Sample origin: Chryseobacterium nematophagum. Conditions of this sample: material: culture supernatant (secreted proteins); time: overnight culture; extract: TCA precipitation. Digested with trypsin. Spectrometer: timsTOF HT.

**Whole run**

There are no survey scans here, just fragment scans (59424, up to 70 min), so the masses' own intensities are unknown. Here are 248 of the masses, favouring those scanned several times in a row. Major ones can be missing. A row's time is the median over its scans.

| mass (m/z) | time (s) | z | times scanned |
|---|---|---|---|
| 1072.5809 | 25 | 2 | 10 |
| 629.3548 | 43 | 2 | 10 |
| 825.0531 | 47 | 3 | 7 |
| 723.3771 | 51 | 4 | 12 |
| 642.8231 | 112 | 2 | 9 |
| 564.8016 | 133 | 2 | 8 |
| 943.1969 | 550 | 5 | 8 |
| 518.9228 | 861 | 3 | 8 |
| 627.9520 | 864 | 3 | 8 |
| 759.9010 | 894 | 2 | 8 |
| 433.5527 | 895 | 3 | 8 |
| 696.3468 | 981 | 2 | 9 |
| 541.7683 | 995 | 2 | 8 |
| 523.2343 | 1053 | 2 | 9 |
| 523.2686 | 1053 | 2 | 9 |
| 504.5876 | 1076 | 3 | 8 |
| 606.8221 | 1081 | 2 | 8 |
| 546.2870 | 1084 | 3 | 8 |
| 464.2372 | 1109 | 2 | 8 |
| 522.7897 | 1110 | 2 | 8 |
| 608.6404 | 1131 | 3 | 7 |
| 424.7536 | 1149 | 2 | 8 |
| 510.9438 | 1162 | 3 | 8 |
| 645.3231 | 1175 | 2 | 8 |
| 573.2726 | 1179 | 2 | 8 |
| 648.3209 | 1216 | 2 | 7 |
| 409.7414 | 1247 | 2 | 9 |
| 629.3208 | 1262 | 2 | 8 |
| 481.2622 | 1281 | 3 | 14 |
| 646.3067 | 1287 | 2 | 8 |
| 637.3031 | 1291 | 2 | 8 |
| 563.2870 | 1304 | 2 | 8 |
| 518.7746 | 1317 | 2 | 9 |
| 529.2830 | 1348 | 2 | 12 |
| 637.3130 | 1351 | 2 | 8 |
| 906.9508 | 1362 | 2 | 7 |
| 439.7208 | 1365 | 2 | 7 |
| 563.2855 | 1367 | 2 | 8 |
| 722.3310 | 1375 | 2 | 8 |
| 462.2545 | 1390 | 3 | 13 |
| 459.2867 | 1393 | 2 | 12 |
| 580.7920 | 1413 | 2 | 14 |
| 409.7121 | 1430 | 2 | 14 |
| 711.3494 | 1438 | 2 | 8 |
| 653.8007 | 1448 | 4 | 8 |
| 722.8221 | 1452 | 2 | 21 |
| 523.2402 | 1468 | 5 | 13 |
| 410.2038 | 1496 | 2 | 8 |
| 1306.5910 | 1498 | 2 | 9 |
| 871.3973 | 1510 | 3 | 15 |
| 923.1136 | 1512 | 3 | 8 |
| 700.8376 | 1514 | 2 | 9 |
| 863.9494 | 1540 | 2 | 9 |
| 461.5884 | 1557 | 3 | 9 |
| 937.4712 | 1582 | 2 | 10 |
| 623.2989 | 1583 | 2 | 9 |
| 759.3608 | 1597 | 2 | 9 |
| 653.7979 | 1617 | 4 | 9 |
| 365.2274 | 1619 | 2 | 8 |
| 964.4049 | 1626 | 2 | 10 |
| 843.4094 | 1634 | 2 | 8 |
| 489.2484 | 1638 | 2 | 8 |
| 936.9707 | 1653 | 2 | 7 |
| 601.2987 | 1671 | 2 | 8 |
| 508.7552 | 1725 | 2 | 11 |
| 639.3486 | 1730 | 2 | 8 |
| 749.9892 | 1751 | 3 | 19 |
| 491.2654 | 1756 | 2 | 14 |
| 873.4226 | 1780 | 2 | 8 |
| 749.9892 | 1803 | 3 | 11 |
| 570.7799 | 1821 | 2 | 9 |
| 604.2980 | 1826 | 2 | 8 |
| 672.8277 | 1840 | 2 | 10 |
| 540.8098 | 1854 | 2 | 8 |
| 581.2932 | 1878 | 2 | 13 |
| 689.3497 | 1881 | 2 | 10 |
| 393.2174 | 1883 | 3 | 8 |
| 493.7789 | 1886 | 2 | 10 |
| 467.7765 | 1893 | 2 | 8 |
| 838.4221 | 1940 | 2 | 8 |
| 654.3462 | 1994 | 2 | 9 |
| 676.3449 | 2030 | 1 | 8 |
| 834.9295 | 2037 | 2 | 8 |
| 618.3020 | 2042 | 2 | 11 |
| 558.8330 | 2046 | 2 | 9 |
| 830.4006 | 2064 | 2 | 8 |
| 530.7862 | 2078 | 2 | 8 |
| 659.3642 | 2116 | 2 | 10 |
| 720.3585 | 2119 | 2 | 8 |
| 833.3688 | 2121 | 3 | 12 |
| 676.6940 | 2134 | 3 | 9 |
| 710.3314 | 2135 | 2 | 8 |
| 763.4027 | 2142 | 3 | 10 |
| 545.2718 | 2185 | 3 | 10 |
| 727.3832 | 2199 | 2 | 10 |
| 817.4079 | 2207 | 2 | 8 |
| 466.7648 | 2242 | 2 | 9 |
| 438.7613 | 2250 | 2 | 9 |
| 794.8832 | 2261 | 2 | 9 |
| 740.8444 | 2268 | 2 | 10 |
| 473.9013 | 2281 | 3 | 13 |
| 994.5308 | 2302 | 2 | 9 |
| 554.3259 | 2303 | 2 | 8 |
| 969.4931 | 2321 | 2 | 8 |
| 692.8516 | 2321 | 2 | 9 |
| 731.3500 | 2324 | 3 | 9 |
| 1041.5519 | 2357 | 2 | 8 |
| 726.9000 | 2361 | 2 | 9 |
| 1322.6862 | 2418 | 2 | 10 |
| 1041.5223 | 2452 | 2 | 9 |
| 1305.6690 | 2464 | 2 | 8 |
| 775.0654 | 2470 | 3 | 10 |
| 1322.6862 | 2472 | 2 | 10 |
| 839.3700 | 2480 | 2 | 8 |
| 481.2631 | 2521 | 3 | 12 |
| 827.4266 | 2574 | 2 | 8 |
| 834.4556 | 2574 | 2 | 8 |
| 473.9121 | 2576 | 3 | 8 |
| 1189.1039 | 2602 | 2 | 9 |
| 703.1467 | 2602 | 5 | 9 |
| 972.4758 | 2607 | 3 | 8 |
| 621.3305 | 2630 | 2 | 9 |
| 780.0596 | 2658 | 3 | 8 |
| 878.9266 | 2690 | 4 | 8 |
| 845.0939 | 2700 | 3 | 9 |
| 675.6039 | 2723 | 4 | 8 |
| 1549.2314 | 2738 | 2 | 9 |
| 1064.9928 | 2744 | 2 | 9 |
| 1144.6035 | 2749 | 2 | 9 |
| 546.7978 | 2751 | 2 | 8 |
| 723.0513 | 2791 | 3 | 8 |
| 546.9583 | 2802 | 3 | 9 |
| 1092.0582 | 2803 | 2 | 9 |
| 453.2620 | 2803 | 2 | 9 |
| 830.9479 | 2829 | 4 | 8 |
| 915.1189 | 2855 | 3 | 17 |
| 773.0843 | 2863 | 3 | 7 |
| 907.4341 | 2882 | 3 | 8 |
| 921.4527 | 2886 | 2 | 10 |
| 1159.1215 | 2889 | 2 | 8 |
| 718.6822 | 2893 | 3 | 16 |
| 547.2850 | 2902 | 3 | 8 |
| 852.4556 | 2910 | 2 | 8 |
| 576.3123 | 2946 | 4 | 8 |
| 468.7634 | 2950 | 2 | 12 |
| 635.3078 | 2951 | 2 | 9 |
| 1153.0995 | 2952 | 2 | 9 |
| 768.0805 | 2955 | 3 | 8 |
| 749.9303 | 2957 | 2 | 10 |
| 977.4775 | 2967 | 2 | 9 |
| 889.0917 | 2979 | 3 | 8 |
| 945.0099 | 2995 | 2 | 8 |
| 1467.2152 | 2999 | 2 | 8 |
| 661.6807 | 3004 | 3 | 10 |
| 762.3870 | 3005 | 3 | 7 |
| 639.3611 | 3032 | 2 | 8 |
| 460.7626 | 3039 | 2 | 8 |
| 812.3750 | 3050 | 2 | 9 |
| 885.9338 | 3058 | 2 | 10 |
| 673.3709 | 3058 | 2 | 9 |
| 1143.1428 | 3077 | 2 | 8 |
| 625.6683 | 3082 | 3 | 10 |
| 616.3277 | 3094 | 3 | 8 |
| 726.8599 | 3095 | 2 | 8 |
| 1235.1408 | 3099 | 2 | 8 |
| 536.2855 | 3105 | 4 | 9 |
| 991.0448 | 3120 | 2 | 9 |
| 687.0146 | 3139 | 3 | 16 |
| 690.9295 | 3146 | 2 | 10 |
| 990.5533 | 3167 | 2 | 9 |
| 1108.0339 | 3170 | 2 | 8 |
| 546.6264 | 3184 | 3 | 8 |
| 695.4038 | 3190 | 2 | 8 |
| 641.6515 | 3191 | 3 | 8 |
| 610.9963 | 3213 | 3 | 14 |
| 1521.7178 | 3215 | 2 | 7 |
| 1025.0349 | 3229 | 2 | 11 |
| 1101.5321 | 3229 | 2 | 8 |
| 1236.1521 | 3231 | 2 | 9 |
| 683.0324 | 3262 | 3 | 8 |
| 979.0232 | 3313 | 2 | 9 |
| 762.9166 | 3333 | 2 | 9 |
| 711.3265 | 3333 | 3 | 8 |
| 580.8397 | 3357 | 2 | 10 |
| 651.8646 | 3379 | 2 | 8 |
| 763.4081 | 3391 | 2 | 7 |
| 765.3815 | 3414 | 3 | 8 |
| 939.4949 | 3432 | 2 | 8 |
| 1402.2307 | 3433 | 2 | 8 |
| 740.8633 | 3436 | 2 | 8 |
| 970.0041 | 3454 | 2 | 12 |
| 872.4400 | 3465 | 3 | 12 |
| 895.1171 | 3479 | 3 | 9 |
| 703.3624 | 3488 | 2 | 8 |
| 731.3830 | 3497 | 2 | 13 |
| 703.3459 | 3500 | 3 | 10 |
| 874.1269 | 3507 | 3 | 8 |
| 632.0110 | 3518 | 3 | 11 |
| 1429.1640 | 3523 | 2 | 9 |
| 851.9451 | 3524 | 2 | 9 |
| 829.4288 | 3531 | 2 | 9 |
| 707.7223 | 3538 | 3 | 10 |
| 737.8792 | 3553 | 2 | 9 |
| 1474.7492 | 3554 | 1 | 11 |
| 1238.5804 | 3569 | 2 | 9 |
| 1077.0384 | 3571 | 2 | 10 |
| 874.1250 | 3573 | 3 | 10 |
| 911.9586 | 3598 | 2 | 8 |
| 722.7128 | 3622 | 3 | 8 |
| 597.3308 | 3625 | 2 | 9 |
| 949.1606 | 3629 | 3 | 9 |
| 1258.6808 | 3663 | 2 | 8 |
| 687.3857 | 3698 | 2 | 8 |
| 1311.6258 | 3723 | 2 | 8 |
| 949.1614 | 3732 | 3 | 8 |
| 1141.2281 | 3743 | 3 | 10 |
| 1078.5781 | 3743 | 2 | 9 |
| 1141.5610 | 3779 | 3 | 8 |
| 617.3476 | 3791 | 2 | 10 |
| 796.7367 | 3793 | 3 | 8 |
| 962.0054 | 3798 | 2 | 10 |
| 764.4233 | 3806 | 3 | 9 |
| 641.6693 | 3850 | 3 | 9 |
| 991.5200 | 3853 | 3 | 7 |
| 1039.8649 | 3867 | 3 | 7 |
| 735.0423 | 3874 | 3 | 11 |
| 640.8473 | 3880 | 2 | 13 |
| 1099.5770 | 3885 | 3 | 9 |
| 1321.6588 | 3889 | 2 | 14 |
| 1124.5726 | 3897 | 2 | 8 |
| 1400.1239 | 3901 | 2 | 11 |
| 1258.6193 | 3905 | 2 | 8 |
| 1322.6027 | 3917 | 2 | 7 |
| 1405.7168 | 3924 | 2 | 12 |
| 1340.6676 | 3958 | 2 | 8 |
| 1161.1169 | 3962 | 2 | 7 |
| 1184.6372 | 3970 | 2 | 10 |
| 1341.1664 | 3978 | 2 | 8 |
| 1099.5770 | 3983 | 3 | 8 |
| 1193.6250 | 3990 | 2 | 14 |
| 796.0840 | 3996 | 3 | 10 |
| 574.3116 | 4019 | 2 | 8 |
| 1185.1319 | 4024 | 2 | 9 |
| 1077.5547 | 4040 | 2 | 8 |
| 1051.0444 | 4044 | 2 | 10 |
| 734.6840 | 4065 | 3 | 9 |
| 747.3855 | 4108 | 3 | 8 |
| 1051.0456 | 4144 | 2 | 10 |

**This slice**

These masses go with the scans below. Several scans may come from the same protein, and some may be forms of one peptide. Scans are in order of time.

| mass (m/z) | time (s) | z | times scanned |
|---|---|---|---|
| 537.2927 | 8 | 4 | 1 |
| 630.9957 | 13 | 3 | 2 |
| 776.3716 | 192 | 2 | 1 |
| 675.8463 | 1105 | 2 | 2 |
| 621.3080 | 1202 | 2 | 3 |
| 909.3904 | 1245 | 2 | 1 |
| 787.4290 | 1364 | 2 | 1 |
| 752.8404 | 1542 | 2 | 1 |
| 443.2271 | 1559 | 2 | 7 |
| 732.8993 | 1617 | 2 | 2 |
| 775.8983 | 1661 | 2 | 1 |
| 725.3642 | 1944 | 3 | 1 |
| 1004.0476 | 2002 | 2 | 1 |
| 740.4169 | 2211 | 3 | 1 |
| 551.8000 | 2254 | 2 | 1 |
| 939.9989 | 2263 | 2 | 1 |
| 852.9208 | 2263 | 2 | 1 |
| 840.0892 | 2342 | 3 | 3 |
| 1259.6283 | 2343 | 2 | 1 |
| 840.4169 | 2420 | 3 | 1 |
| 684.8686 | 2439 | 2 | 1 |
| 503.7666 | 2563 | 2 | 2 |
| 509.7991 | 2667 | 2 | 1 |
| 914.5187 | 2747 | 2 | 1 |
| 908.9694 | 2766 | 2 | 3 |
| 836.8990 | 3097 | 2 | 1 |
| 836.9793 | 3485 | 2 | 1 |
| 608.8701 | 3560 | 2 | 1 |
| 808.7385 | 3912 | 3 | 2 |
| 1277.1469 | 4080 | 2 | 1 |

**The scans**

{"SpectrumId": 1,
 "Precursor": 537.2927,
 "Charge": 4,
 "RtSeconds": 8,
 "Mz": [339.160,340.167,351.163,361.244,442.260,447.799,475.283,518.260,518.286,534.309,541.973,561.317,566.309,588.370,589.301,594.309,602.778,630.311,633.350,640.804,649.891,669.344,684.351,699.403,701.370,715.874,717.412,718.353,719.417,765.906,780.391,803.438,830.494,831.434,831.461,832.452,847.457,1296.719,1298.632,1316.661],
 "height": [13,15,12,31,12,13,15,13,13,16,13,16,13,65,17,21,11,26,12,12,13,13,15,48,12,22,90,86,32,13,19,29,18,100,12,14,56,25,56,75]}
Putative IDs: {"VRDFAEIKGNGEIEINITK": 0.99}
Source protein: Holliday junction branch migration complex subunit RuvB (ruvB, A0A3M7TJ20)
Ion assignments: 361.244 y(3), 475.283 y(4), 588.370 y(5), 717.412 y(6), 830.494 y(7), 589.301 b(5), 718.353 b(6), 831.434 b(7), 594.309 b(11)++, 1316.661 b(12), 699.403 y(6)-H2O, 351.163 b(6)-NH3++, 1298.632 b(12)-H2O, 561.317 a(5), 803.438 a(7)

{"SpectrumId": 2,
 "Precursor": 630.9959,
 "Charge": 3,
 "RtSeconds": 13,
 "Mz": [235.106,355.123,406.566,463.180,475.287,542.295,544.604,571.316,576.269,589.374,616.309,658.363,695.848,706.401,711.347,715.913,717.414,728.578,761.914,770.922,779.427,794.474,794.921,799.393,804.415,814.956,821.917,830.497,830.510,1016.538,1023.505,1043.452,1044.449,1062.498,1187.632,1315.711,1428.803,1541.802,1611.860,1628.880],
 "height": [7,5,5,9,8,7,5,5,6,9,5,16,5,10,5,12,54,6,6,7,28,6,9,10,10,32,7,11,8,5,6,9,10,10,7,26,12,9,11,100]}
Against scan 1, this peptide measures about 255.18 Da lighter. Shared peaks include scan 1's y(4), y(6) and y(7). Moved by the same mass: that scan's b(6) to 463.180 (b(4) here), b(7) to 576.269 (b(5) here).
Putative IDs: {"DFAEIKGNGEIEINITK": 0.99}
Source protein: Holliday junction branch migration complex subunit RuvB (ruvB, A0A3M7TJ20)
Ion assignments: 475.287 y(4), 717.414 y(6), 830.497 y(7), 1187.632 y(11), 1315.711 y(12), 658.363 y(12)++, 1428.803 y(13), 779.427 y(14)++, 1628.880 y(15), 463.180 b(4), 576.269 b(5), 1611.860 y(15)-NH3, 235.106 a(2)

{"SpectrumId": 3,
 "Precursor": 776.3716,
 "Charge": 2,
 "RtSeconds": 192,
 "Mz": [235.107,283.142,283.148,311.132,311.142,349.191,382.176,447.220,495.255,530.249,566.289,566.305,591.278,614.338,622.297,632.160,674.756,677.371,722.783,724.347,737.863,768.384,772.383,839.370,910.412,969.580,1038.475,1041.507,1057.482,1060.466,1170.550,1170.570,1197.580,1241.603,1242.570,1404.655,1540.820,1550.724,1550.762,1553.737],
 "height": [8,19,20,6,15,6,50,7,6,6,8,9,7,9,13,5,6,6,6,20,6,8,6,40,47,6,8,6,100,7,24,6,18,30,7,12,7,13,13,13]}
Putative IDs: {"FYALFADTMVMSR": 0.99}
Source protein: U32 family peptidase (D1631_01570, A0A3M7TBB5)
Ion assignments: 724.347 y(6), 839.370 y(7), 910.412 y(8), 1057.482 y(9), 1170.570 y(10), 1241.603 y(11), 1404.655 y(12), 311.142 b(2), 382.176 b(3), 495.255 b(4), 1060.466 b(9), 283.142 a(2), 235.107 internal YA

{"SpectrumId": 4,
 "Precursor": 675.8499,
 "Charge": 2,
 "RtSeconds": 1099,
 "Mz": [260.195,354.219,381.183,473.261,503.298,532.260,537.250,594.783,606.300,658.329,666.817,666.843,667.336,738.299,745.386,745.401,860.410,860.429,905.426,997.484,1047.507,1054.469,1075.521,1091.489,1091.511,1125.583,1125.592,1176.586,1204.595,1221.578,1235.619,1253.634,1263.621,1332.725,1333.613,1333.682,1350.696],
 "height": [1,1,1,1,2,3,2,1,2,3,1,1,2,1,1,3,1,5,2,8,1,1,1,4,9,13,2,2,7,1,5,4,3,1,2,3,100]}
Putative IDs: {"PQKHDNQGWIK": 0.99}
Source protein: Cytochrome C (D1631_04240, A0A3M7TCC1)
Ion assignments: 260.195 y(2), 503.298 y(4), 745.401 y(6), 860.429 y(7), 997.484 y(8), 1125.583 y(9), 1253.634 y(10), 354.219 b(3), 606.300 b(5), 905.426 b(8), 1091.511 b(9), 1204.595 b(10), 1235.619 y(10)-H2O, 473.261 b(4)-H2O, 537.250 b(9)-H2O++, 1176.586 a(10), 666.843 precursor-H2O++, 667.336 precursor-NH3++, 1350.696 precursor

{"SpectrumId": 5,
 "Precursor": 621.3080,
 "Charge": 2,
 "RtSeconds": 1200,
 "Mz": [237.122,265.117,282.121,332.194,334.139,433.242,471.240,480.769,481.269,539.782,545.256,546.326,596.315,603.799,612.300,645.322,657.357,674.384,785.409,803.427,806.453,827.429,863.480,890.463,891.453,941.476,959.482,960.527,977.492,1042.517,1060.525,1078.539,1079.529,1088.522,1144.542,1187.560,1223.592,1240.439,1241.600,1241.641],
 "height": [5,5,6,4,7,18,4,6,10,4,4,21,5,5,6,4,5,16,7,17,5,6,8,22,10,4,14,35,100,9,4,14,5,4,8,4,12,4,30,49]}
Putative IDs: {"YTSSEQLTQGK": 0.99}
Source protein: Cytochrome C (D1631_04240, A0A3M7TCC1)
Ion assignments: 332.194 y(3), 433.242 y(4), 546.326 y(5), 674.384 y(6), 803.427 y(7), 890.463 y(8), 977.492 y(9), 1078.539 y(10), 265.117 b(2), 657.357 y(6)-NH3, 959.482 y(9)-H2O, 1060.525 y(10)-H2O, 334.139 b(3)-H2O, 237.122 a(2), 612.300 precursor-H2O++, 1241.600 precursor

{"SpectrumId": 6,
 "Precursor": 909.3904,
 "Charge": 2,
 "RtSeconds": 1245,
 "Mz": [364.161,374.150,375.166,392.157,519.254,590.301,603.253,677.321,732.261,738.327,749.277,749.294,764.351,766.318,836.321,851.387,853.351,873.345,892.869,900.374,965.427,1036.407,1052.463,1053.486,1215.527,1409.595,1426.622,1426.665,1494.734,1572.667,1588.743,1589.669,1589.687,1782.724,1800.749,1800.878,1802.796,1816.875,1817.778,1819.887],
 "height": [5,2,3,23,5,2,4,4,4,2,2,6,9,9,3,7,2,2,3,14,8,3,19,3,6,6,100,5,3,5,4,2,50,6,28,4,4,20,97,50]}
Putative IDs: {"NNYPNYSNSSSANTER": 0.99}
Source protein: Competence protein ComL (D1632_17930, A0A3M7L835)
Ion assignments: 519.254 y(4), 677.321 y(6), 764.351 y(7), 851.387 y(8), 965.427 y(9), 1052.463 y(10), 1215.527 y(11), 1426.622 y(13), 1589.687 y(14), 392.157 b(3), 603.253 b(5), 766.318 b(6), 853.351 b(7), 1409.595 y(13)-NH3, 1572.667 y(14)-NH3, 374.150 b(3)-H2O, 749.294 b(6)-NH3, 836.321 b(7)-NH3, 1036.407 b(9)-H2O, 364.161 a(3), 738.327 a(6), 1817.778 precursor, 375.166 internal NYP

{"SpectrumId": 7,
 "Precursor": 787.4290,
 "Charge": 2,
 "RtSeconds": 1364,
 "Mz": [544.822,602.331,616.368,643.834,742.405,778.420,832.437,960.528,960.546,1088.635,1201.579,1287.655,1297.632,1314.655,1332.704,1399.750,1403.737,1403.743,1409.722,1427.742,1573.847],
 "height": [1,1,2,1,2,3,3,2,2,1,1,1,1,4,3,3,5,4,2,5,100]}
Putative IDs: {"GLAEDKKTDENLIK": 0.99}
Source protein: SufE family protein (D1632_02360, A0A3M7LFK7)
Ion assignments: 616.368 y(5), 832.437 y(7), 960.528 y(8), 1088.635 y(9), 544.822 y(9)++, 602.331 y(10)++, 1332.704 y(11), 1403.737 y(12), 742.405 b(7), 1201.579 b(11), 1314.655 b(12), 1427.742 b(13), 1297.632 b(12)-NH3, 1409.722 b(13)-H2O, 1399.750 a(13), 778.420 precursor-H2O++, 1573.847 precursor

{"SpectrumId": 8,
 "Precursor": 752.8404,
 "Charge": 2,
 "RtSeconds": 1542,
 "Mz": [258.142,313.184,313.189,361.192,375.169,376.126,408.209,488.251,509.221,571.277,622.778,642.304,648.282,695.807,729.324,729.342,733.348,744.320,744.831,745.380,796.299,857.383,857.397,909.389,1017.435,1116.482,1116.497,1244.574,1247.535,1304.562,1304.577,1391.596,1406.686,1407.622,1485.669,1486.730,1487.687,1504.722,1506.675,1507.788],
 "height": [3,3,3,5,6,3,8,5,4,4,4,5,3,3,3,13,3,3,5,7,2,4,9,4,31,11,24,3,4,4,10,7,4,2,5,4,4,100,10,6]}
Putative IDs: {"LSGMVC(cam)QSAYSSSK": 0.99}
Source protein: Competence protein ComL (D1632_17930, A0A3M7L835)
Ion assignments: 408.209 y(4), 571.277 y(5), 642.304 y(6), 729.342 y(7), 857.397 y(8), 1017.435 y(9), 509.221 y(9)++, 1116.497 y(10), 1247.535 y(11), 1304.562 y(12), 1391.596 y(13), 258.142 b(3), 488.251 b(5), 648.282 b(6), 744.320 precursor-NH3++, 375.169 internal SGMV, 376.126 internal C(cam)QS

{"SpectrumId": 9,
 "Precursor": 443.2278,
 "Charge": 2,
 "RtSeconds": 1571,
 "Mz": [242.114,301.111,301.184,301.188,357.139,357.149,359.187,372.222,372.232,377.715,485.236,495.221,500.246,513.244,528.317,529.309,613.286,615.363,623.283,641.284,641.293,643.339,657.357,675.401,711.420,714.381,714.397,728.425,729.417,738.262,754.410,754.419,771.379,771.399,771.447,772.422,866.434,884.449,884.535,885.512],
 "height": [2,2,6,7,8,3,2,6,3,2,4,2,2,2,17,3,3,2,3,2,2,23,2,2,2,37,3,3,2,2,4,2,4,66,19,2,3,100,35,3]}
Putative IDs: unassigned

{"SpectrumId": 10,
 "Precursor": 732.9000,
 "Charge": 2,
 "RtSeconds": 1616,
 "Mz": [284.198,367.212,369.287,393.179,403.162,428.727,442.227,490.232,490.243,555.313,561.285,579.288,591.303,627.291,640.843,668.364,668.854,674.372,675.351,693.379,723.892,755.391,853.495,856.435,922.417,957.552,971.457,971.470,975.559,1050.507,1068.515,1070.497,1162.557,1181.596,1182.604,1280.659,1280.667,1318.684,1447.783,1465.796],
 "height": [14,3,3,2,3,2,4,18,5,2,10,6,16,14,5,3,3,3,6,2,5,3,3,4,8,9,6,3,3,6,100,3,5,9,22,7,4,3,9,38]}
Putative IDs: {"LAVLPDTKHPMDK": 0.99}
Source protein: Alpha/beta hydrolase (D1632_05975, A0A3M7LCL4)
Ion assignments: 393.179 y(3), 490.232 y(4), 627.291 y(5), 755.391 y(6), 856.435 y(7), 428.727 y(7)++, 971.457 y(8), 1068.515 y(9), 1181.596 y(10), 591.303 y(10)++, 1280.667 y(11), 640.843 y(11)++, 284.198 b(3), 975.559 b(9), 1318.684 b(12), 1050.507 y(9)-H2O, 957.552 b(9)-H2O, 723.892 precursor-H2O++, 442.227 internal PDTK, 579.288 internal PDTKH

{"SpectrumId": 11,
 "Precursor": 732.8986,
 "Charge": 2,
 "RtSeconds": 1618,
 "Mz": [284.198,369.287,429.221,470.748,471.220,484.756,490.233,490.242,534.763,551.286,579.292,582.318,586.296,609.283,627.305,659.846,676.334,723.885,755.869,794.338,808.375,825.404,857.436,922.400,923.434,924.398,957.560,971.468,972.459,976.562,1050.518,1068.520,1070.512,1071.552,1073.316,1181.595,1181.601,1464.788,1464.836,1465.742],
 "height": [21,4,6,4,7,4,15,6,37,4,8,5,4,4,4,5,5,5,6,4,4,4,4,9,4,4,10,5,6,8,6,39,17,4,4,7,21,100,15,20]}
Same precursor as scan 10 and at about the same time. Shared peaks include scan 10's b(3), y(4), y(8), y(9) and y(10).
Putative IDs: {"LAVLPDTKHPMDK": 0.90}
Source protein: Alpha/beta hydrolase (D1632_05975, A0A3M7LCL4)
Ion assignments: 490.233 y(4), 971.468 y(8), 1068.520 y(9), 534.763 y(9)++, 1181.601 y(10), 284.198 b(3), 659.846 b(12)++, 609.283 y(5)-H2O, 1050.518 y(9)-H2O, 957.560 b(9)-H2O, 1464.788 precursor, 579.292 internal PDTKH

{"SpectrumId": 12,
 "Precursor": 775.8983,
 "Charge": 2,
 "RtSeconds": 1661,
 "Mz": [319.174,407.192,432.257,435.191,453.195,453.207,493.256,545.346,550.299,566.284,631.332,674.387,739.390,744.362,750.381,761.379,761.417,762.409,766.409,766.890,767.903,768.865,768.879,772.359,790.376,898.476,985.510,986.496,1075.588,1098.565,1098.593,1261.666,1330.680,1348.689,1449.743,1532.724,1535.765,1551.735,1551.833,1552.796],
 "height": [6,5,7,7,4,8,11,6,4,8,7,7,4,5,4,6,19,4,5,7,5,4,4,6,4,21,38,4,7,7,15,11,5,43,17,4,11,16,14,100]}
Putative IDs: {"TTSYISHSEIISGR": 0.99}
Source protein: GNAT family N-acetyltransferase (D1632_11435, A0A3M7L9V8)
Ion assignments: 319.174 y(3), 432.257 y(4), 545.346 y(5), 674.387 y(6), 761.417 y(7), 898.476 y(8), 985.510 y(9), 493.256 y(9)++, 1098.593 y(10), 1261.666 y(11), 631.332 y(11)++, 1348.689 y(12), 1449.743 y(13), 453.195 b(4), 566.284 b(5), 790.376 b(7), 1330.680 y(12)-H2O, 435.191 b(4)-H2O, 772.359 b(7)-H2O, 766.890 precursor-H2O++

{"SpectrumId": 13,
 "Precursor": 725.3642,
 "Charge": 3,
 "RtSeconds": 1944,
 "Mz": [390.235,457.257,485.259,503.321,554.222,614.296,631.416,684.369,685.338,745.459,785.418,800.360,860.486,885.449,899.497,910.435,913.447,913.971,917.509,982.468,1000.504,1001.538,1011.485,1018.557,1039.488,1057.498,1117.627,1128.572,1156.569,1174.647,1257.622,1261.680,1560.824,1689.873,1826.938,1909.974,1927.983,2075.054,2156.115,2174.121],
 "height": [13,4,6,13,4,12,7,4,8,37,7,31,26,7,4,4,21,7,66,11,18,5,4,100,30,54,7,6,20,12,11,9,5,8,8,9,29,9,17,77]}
Putative IDs: none found

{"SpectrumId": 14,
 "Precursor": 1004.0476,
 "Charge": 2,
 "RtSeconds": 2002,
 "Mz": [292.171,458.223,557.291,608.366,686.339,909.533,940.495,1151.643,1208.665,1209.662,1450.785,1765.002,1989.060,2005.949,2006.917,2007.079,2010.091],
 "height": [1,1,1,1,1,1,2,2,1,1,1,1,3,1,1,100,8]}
Putative IDs: {"NETLVEIGKDNSVGLYKK": 0.90}
Source protein: Uncharacterized protein (D1631_08865, A0A3M7TH98)
Ion assignments: 608.366 y(5), 1151.643 y(10), 1208.665 y(11), 1450.785 y(13), 458.223 b(4), 557.291 b(5), 686.339 b(6), 2007.079 precursor, 1209.662 y(11) isotope

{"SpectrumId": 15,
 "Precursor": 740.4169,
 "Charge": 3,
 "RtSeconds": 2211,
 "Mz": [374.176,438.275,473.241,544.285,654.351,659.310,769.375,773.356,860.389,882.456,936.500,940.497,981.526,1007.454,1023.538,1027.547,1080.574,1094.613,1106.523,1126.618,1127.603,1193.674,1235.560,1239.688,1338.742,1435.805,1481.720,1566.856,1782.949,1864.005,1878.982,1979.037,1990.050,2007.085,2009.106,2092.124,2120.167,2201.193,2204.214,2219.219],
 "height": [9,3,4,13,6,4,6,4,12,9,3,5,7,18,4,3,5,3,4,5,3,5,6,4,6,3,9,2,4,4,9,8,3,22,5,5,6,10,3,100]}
Putative IDs: {"VLKNETLVEIGKDNSVGLYK": 0.90}
Source protein: Uncharacterized protein (D1631_08865, A0A3M7TH98)
Ion assignments: 1023.538 y(9), 1080.574 y(10), 1193.674 y(11), 1878.982 y(17), 2007.085 y(18), 2120.167 y(19), 1990.050 y(18)-NH3, 438.275 b(4)-NH3
Probable co-eluting peptide: MIEVFSNDPANSR (2+), giving 374.176 b(3), 544.285 y(5), 659.310 y(6), 773.356 y(7), 860.389 y(8), 1007.454 y(9), 1106.523 y(10)

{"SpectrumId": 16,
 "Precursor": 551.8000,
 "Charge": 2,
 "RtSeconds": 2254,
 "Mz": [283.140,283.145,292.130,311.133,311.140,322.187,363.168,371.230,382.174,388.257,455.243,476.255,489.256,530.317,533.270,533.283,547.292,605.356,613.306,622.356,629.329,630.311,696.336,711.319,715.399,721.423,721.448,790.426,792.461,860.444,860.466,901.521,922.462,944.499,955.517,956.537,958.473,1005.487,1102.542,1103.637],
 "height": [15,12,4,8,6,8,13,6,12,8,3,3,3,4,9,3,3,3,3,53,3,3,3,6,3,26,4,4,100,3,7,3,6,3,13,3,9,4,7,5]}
Putative IDs: {"FYAVAYQLK": 0.99}
Source protein: SufE family protein (D1632_02360, A0A3M7LFK7)
Ion assignments: 388.257 y(3), 622.356 y(5), 721.423 y(6), 792.461 y(7), 955.517 y(8), 311.140 b(2), 382.174 b(3), 371.230 y(3)-NH3, 283.145 a(2), 292.130 internal YQ, 363.168 internal AYQ

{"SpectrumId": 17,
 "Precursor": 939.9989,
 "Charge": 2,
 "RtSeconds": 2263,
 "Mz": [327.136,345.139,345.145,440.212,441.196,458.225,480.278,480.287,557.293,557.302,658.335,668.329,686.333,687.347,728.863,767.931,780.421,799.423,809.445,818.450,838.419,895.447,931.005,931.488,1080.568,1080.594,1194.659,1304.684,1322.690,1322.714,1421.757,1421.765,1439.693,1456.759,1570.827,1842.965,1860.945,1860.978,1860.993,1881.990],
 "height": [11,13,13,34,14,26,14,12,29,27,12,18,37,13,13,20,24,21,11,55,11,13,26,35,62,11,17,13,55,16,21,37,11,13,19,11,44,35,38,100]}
Compared with scan 14, the neutral mass is about 128.10 Da lighter. Recurring here: that scan's b(4), b(5) and b(6). Shifted by that mass: that scan's y(5) to 480.278 (y(4) here), y(11) to 1080.568 (y(10) here), y(13) to 1322.690 (y(12) here).
Putative IDs: {"NETLVEIGKDNSVGLYK": 0.99}
Source protein: Uncharacterized protein (D1631_08865, A0A3M7TH98)
Ion assignments: 480.278 y(4), 780.421 y(7), 895.447 y(8), 1080.568 y(10), 1322.690 y(12), 1421.765 y(13), 767.931 y(14)++, 818.450 y(15)++, 345.139 b(3), 458.225 b(4), 557.293 b(5), 686.333 b(6), 799.423 b(7), 728.863 b(14)++, 1304.684 y(12)-H2O, 809.445 y(15)-H2O++, 440.212 b(4)-H2O, 441.196 b(4)-NH3, 668.329 b(6)-H2O, 838.419 b(8)-H2O, 1439.693 b(14)-NH3, 658.335 a(6), 931.488 precursor-NH3++

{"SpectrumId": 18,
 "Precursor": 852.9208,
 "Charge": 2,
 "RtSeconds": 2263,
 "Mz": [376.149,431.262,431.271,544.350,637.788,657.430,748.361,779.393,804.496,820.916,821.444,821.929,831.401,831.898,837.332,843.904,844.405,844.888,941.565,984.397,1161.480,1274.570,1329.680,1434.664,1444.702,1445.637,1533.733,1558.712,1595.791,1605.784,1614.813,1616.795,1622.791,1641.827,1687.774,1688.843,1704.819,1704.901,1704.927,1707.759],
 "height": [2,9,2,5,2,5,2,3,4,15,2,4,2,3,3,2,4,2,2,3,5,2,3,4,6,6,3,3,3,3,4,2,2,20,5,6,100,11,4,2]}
Putative IDs: {"M(ox)LDC(cam)NNHFLIGNLK": 0.99}
Source protein: Ecotin (D1632_08675, A0A3M7LAA9)
Ion assignments: 431.262 y(4), 544.350 y(5), 657.430 y(6), 804.496 y(7), 941.565 y(8), 1329.680 y(11), 1444.702 y(12), 779.393 y(13)++, 376.149 b(3), 1161.480 b(9), 1274.570 b(10), 637.788 b(10)++, 1445.637 b(12), 1558.712 b(13), 837.332 b(7)-CH4SO, 984.397 b(8)-CH4SO, 820.916 precursor-CH4SO++, 843.904 precursor-H2O++, 844.405 precursor-NH3++, 1704.819 precursor

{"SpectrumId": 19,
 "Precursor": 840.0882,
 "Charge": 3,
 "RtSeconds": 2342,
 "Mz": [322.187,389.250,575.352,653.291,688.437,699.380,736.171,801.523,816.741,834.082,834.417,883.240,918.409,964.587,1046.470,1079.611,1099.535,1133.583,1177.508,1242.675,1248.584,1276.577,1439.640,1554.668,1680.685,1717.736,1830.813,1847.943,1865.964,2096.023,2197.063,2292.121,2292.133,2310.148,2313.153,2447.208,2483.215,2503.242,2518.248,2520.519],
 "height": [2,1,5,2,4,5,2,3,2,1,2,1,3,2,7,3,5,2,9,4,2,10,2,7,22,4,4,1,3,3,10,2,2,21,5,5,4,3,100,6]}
Putative IDs: {"AHLTDDQHQMVYDYLISVNKK": 0.99}
Source protein: Cytochrome C (D1631_04240, A0A3M7TCC1)
Ion assignments: 389.250 y(3), 575.352 y(5), 688.437 y(6), 801.523 y(7), 964.587 y(8), 1079.611 y(9), 1242.675 y(10), 1865.964 y(15), 2096.023 y(17), 2197.063 y(18), 2310.148 y(19), 2447.208 y(20), 322.187 b(3), 653.291 b(6), 918.409 b(8), 1046.470 b(9), 1177.508 b(10), 1276.577 b(11), 1439.640 b(12), 1554.668 b(13), 1717.736 b(14), 1830.813 b(15), 1847.943 y(15)-H2O, 2292.133 y(19)-H2O, 1248.584 a(11), 834.082 precursor-H2O+++, 834.417 precursor-NH3+++, 2518.248 precursor

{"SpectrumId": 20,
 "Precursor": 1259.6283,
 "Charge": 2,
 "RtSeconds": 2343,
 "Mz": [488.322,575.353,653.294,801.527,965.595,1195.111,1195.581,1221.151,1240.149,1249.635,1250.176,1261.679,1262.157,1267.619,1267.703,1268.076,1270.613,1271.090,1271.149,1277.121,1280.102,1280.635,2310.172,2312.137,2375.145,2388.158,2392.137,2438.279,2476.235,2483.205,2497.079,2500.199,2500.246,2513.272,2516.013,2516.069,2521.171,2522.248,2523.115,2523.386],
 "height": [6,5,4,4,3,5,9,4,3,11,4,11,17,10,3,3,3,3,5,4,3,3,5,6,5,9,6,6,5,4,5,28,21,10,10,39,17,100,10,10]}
Same neutral mass as scan 19, in a different charge state and at about the same time. Recurring here: scan 19's b(6), y(5), y(7) and y(19).
Putative IDs: {"AHLTDDQHQMVYDYLISVNKK": 0.90}
Source protein: Cytochrome C (D1631_04240, A0A3M7TCC1)
Ion assignments: 488.322 y(4), 575.353 y(5), 801.527 y(7), 2310.172 y(19), 653.294 b(6)

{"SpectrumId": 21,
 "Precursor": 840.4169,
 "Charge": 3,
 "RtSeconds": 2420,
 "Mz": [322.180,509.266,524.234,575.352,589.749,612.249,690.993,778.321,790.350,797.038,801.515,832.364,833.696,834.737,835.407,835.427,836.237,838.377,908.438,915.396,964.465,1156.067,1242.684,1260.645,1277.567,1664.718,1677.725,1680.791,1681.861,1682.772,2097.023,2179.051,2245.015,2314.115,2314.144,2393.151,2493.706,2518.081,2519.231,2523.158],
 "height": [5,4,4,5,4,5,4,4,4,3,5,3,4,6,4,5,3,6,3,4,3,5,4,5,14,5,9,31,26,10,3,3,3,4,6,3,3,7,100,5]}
Putative IDs: {"AHLTDDQ(deam)HQMVYDYLISVNKK": 0.50, "AHLTDDQHQ(deam)MVYDYLISVNKK": 0.40, "other": 0.10}
Source protein: Cytochrome C (D1631_04240, A0A3M7TCC1)
Ion assignments, assuming the first: 575.352 y(5), 801.515 y(7), 1242.684 y(10), 2097.023 y(17), 1156.067 y(19)++, 524.234 b(9)++, 589.749 b(10)++, 1277.567 b(11), 778.321 b(13)++, 2245.015 b(19), 834.737 precursor-NH3+++, 2519.231 precursor

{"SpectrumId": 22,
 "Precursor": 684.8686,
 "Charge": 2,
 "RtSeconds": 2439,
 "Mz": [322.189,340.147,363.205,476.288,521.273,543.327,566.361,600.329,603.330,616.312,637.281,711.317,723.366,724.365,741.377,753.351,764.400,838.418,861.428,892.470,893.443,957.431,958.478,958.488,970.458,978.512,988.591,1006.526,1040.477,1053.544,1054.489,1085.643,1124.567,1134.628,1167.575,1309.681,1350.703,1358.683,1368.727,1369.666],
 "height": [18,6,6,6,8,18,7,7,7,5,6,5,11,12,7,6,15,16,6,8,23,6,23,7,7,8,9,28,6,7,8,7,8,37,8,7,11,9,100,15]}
Putative IDs: {"YAKLEIEMFPK": 0.99}
Source protein: Ecotin (D1632_08675, A0A3M7LAA9)
Ion assignments: 764.400 y(6), 893.443 y(7), 1006.526 y(8), 1134.628 y(9), 603.330 y(10)++, 363.205 b(3), 476.288 b(4), 978.512 b(8), 1368.727 precursor

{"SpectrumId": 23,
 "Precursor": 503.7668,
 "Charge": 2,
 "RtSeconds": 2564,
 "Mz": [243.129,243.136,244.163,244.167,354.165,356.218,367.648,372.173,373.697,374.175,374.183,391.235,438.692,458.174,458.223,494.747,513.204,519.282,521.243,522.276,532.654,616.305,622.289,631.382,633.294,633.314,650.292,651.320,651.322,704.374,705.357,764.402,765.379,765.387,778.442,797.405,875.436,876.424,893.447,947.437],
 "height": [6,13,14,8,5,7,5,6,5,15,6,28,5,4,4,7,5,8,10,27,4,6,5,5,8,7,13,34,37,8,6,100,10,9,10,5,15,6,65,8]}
Against scan 22, the neutral mass is about 362.20 Da lighter. Shared peaks include that scan's y(6) and y(7). Shifted by that mass: that scan's b(8) to 616.305 (b(5) here).
Putative IDs: {"LEIEMFPK": 0.99}
Source protein: Ecotin (D1632_08675, A0A3M7LAA9)
Ion assignments: 244.167 y(2), 391.235 y(3), 522.276 y(4), 651.320 y(5), 764.402 y(6), 893.447 y(7), 243.136 b(2), 356.218 b(3), 616.305 b(5), 633.314 y(5)-H2O, 373.697 y(6)-H2O++, 875.436 y(7)-H2O, 876.424 y(7)-NH3, 374.175 internal IEM, 521.243 internal IEMF

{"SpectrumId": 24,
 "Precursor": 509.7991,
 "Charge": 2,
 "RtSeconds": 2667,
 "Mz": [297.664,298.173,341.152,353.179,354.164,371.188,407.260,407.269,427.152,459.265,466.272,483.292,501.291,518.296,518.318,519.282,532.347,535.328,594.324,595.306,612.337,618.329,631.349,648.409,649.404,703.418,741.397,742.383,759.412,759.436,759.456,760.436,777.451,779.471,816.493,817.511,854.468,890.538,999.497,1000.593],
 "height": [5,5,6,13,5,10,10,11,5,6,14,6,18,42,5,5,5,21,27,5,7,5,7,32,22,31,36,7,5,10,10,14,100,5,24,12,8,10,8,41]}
Putative IDs: {"QIELQFLK": 0.99}
Source protein: Outer membrane lipoprotein carrier protein LolA (D1631_04650, A0A3M7TGE2)
Ion assignments: 407.269 y(3), 535.328 y(4), 648.409 y(5), 777.451 y(6), 890.538 y(7), 371.188 b(3), 612.337 b(5), 759.412 b(6), 518.296 y(4)-NH3, 759.436 y(6)-H2O, 760.436 y(6)-NH3, 353.179 b(3)-H2O, 354.164 b(3)-NH3, 466.272 b(4)-H2O, 594.324 b(5)-H2O, 595.306 b(5)-NH3, 741.397 b(6)-H2O, 742.383 b(6)-NH3, 854.468 b(7)-H2O, 501.291 precursor-NH3++

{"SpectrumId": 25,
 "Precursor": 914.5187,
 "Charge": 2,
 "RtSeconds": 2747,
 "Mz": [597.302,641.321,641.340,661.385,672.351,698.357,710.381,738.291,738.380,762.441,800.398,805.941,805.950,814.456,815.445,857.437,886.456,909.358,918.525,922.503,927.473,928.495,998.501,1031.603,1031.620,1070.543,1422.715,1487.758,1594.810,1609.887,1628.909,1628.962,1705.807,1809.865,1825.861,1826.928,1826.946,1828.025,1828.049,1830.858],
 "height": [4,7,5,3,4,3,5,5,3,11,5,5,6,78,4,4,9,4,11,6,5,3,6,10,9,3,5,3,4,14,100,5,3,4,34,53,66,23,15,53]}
Putative IDs: {"SIPQGNTVLGVTSLNSLK": 0.90}
Source protein: NAD(P)H:quinone oxidoreductase (D1631_10975, A0A3M7THE4)
Ion assignments: 661.385 y(6), 762.441 y(7), 918.525 y(9), 1031.603 y(10), 814.456 y(16)++, 597.302 b(6), 698.357 b(7), 1609.887 y(16)-H2O, 805.941 y(16)-NH3++, 1828.025 precursor

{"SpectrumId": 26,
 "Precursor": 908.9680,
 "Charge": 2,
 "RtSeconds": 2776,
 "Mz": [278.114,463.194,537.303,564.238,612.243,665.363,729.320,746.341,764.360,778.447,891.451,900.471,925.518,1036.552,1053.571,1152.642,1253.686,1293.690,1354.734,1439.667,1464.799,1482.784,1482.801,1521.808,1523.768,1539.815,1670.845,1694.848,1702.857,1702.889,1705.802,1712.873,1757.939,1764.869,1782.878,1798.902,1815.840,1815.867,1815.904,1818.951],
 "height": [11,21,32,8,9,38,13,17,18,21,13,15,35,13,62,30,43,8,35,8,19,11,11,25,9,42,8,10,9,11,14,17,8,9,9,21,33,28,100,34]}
Putative IDs: {"NYGQTTVQFIQYINK": 0.99}
Source protein: Uncharacterized protein (D1631_08865, A0A3M7TH98)
Ion assignments: 537.303 y(4), 665.363 y(5), 778.447 y(6), 925.518 y(7), 1053.571 y(8), 1152.642 y(9), 1253.686 y(10), 1354.734 y(11), 1482.801 y(12), 1539.815 y(13), 1702.889 y(14), 278.114 b(2), 463.194 b(4), 564.238 b(5), 764.360 b(7), 1670.845 b(14), 1036.552 y(8)-NH3, 1464.799 y(12)-H2O, 1521.808 y(13)-H2O, 746.341 b(7)-H2O

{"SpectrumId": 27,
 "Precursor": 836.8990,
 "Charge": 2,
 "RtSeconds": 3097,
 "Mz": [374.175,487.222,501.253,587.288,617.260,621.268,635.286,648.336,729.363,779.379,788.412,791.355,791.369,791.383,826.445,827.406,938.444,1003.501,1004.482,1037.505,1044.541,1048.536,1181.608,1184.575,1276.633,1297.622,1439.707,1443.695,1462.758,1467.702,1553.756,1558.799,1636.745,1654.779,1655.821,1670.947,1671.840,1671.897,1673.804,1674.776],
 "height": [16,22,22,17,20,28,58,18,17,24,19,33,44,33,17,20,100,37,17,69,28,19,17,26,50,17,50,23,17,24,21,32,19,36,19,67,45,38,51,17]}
Putative IDs: no peptide assigned

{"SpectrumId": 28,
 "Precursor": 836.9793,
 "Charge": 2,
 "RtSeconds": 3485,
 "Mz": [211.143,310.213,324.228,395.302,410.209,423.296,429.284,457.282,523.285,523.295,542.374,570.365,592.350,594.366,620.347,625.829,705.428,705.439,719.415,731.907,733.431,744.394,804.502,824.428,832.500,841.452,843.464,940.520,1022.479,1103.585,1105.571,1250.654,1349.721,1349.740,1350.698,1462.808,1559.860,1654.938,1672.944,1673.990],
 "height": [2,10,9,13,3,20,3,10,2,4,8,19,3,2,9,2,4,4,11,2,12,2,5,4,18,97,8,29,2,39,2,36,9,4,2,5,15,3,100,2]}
Putative IDs: {"LPLVFYVPNNLEVR": 0.99}
Source protein: Ecotin (D1632_08675, A0A3M7LAA9)
Ion assignments: 744.394 y(6), 841.452 y(7), 940.520 y(8), 1103.585 y(9), 1250.654 y(10), 625.829 y(10)++, 1349.721 y(11), 1462.808 y(12), 731.907 y(12)++, 1559.860 y(13), 211.143 b(2), 324.228 b(3), 423.296 b(4), 570.365 b(5), 733.431 b(6), 832.500 b(7), 824.428 y(7)-NH3, 395.302 a(4), 542.374 a(5), 705.428 a(6), 804.502 a(7), 1672.944 precursor, 310.213 internal PLV, 410.209 internal VFY, 457.282 internal PLVF, 523.295 internal LVFY, 620.347 internal PLVFY, 719.415 internal PLVFYV

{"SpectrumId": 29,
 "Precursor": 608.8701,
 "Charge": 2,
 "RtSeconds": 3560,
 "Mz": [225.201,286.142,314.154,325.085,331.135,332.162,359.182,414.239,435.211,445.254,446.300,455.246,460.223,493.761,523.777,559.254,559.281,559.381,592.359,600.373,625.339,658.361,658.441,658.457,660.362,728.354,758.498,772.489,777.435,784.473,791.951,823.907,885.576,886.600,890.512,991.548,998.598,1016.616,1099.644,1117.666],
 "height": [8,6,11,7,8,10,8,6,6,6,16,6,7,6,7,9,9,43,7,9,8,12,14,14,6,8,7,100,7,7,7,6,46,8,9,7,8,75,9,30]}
Putative IDs: {"VTMLNVLSVLK": 0.99}
Source protein: NAD(P)H:quinone oxidoreductase (D1631_10975, A0A3M7THE4)
Ion assignments: 446.300 y(4), 559.381 y(5), 658.457 y(6), 772.489 y(7), 885.576 y(8), 1016.616 y(9), 1117.666 y(10), 332.162 b(3), 445.254 b(4), 559.281 b(5), 658.361 b(6), 998.598 y(9)-H2O, 1099.644 y(10)-H2O, 314.154 b(3)-H2O, 460.223 internal TMLN

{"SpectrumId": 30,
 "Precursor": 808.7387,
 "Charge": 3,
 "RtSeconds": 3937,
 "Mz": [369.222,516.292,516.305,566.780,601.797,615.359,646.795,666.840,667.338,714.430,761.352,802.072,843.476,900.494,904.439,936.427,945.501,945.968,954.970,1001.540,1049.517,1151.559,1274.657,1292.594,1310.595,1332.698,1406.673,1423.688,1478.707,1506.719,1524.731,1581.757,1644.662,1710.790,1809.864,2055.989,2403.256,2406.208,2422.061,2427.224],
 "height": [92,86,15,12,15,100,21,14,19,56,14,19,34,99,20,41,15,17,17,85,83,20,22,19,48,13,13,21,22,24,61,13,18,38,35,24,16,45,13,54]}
Putative IDs: unidentified

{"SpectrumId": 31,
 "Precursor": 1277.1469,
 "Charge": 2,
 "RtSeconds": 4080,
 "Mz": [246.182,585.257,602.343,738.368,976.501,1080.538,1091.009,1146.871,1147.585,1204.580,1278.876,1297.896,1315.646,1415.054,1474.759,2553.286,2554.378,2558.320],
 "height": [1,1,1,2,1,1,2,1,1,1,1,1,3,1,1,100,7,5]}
Putative IDs: {"GDTTQVFFAIGVDSREEVDQLVK": 0.60, "other": 0.40}
Source protein: Glyoxalase/bleomycin resistance/extradiol dioxygenase family protein (D1631_12465, A0A3M7TJ50), if the peptide is right
Ion assignments: 246.182 y(2), 602.343 y(5), 976.501 y(17)++, 1080.538 b(10), 585.257 b(6)-NH3, 2553.286 precursor

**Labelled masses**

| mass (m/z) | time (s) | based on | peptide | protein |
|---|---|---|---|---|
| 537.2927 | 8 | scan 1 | VRDFAEIKGNGEIEINITK | ruvB |
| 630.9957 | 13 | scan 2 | DFAEIKGNGEIEINITK | ruvB |
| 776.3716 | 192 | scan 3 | FYALFADTMVMSR | U32 family peptidase (A0A3M7TBB5) |
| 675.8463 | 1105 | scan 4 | PQKHDNQGWIK | Cytochrome C (A0A3M7TCC1) |
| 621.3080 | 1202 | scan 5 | YTSSEQLTQGK | Cytochrome C (A0A3M7TCC1) |
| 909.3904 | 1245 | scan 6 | NNYPNYSNSSSANTER | Competence protein ComL (A0A3M7L835) |
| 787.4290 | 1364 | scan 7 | GLAEDKKTDENLIK | SufE family protein (A0A3M7LFK7) |
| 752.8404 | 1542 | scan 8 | LSGMVC(cam)QSAYSSSK | Competence protein ComL (A0A3M7L835) |
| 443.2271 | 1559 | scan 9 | no label | - |
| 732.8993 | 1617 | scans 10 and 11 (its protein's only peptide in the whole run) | LAVLPDTKHPMDK | Alpha/beta hydrolase (A0A3M7LCL4) (rests on one peptide) |
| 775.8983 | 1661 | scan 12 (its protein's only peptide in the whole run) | TTSYISHSEIISGR | GNAT family N-acetyltransferase (A0A3M7L9V8) (rests on one peptide) |
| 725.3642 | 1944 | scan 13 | no label | - |
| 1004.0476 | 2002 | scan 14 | NETLVEIGKDNSVGLYKK | Uncharacterized protein (A0A3M7TH98) |
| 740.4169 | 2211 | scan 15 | VLKNETLVEIGKDNSVGLYK | Uncharacterized protein (A0A3M7TH98) |
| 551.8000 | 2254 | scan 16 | FYAVAYQLK | SufE family protein (A0A3M7LFK7) |
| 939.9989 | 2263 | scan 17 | NETLVEIGKDNSVGLYK | Uncharacterized protein (A0A3M7TH98) |
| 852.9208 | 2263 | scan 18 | M(ox)LDC(cam)NNHFLIGNLK | Ecotin (A0A3M7LAA9) |
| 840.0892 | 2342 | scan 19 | AHLTDDQHQMVYDYLISVNKK | Cytochrome C (A0A3M7TCC1) |
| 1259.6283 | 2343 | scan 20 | AHLTDDQHQMVYDYLISVNKK | Cytochrome C (A0A3M7TCC1) |
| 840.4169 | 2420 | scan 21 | AHLTDDQ(deam)HQMVYDYLISVNKK (site uncertain) | Cytochrome C (A0A3M7TCC1) |
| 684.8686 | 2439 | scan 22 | YAKLEIEMFPK | Ecotin (A0A3M7LAA9) |
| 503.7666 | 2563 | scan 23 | LEIEMFPK | Ecotin (A0A3M7LAA9) |
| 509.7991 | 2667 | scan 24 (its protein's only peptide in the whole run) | QIELQFLK | Outer membrane lipoprotein carrier protein LolA (A0A3M7TGE2) (rests on one peptide) |
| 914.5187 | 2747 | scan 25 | SIPQGNTVLGVTSLNSLK | NAD(P)H:quinone oxidoreductase (A0A3M7THE4) |
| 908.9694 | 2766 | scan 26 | NYGQTTVQFIQYINK | Uncharacterized protein (A0A3M7TH98) |
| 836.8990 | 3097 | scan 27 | no label | - |
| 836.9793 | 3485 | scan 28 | LPLVFYVPNNLEVR | Ecotin (A0A3M7LAA9) |
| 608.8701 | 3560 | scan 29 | VTMLNVLSVLK | NAD(P)H:quinone oxidoreductase (A0A3M7THE4) |
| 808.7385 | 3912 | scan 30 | no label | - |
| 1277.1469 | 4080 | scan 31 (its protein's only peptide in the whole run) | GDTTQVFFAIGVDSREEVDQLVK (uncertain) | Glyoxalase/bleomycin resistance/extradiol dioxygenase family protein (A0A3M7TJ50), if the peptide is right (rests on one peptide) |

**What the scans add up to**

- Scans 1 and 2: 2 peptides of Holliday junction branch migration complex subunit RuvB (ruvB, A0A3M7TJ20). These scans cover residues 230-248 of its 340 residues.
- Scans 4, 5, 19, 20 and 21: 3 peptides of Cytochrome C (D1631_04240, A0A3M7TCC1). These scans cover residues 30-40, 56-66 and 75-95 of its 95 residues.
- Scans 6 and 8: 2 peptides of Competence protein ComL (D1632_17930, A0A3M7L835). These scans cover residues 26-41 and 116-129 of its 141 residues.
- Scans 7 and 16: 2 peptides of SufE family protein (D1632_02360, A0A3M7LFK7). These scans cover residues 36-49 and 130-138 of its 139 residues.
- Scans 14, 15, 17 and 26: 4 peptides of Uncharacterized protein (D1631_08865, A0A3M7TH98). These scans cover residues 22-42 and 108-122 of its 175 residues.
- Scans 18, 22, 23 and 28: 4 peptides of Ecotin (D1632_08675, A0A3M7LAA9). These scans cover residues 28-38, 70-83 and 133-146 of its 162 residues.
- Scans 25 and 29: 2 peptides of NAD(P)H:quinone oxidoreductase (D1631_10975, A0A3M7THE4). These scans cover residues 167-184 and 293-303 of its 378 residues.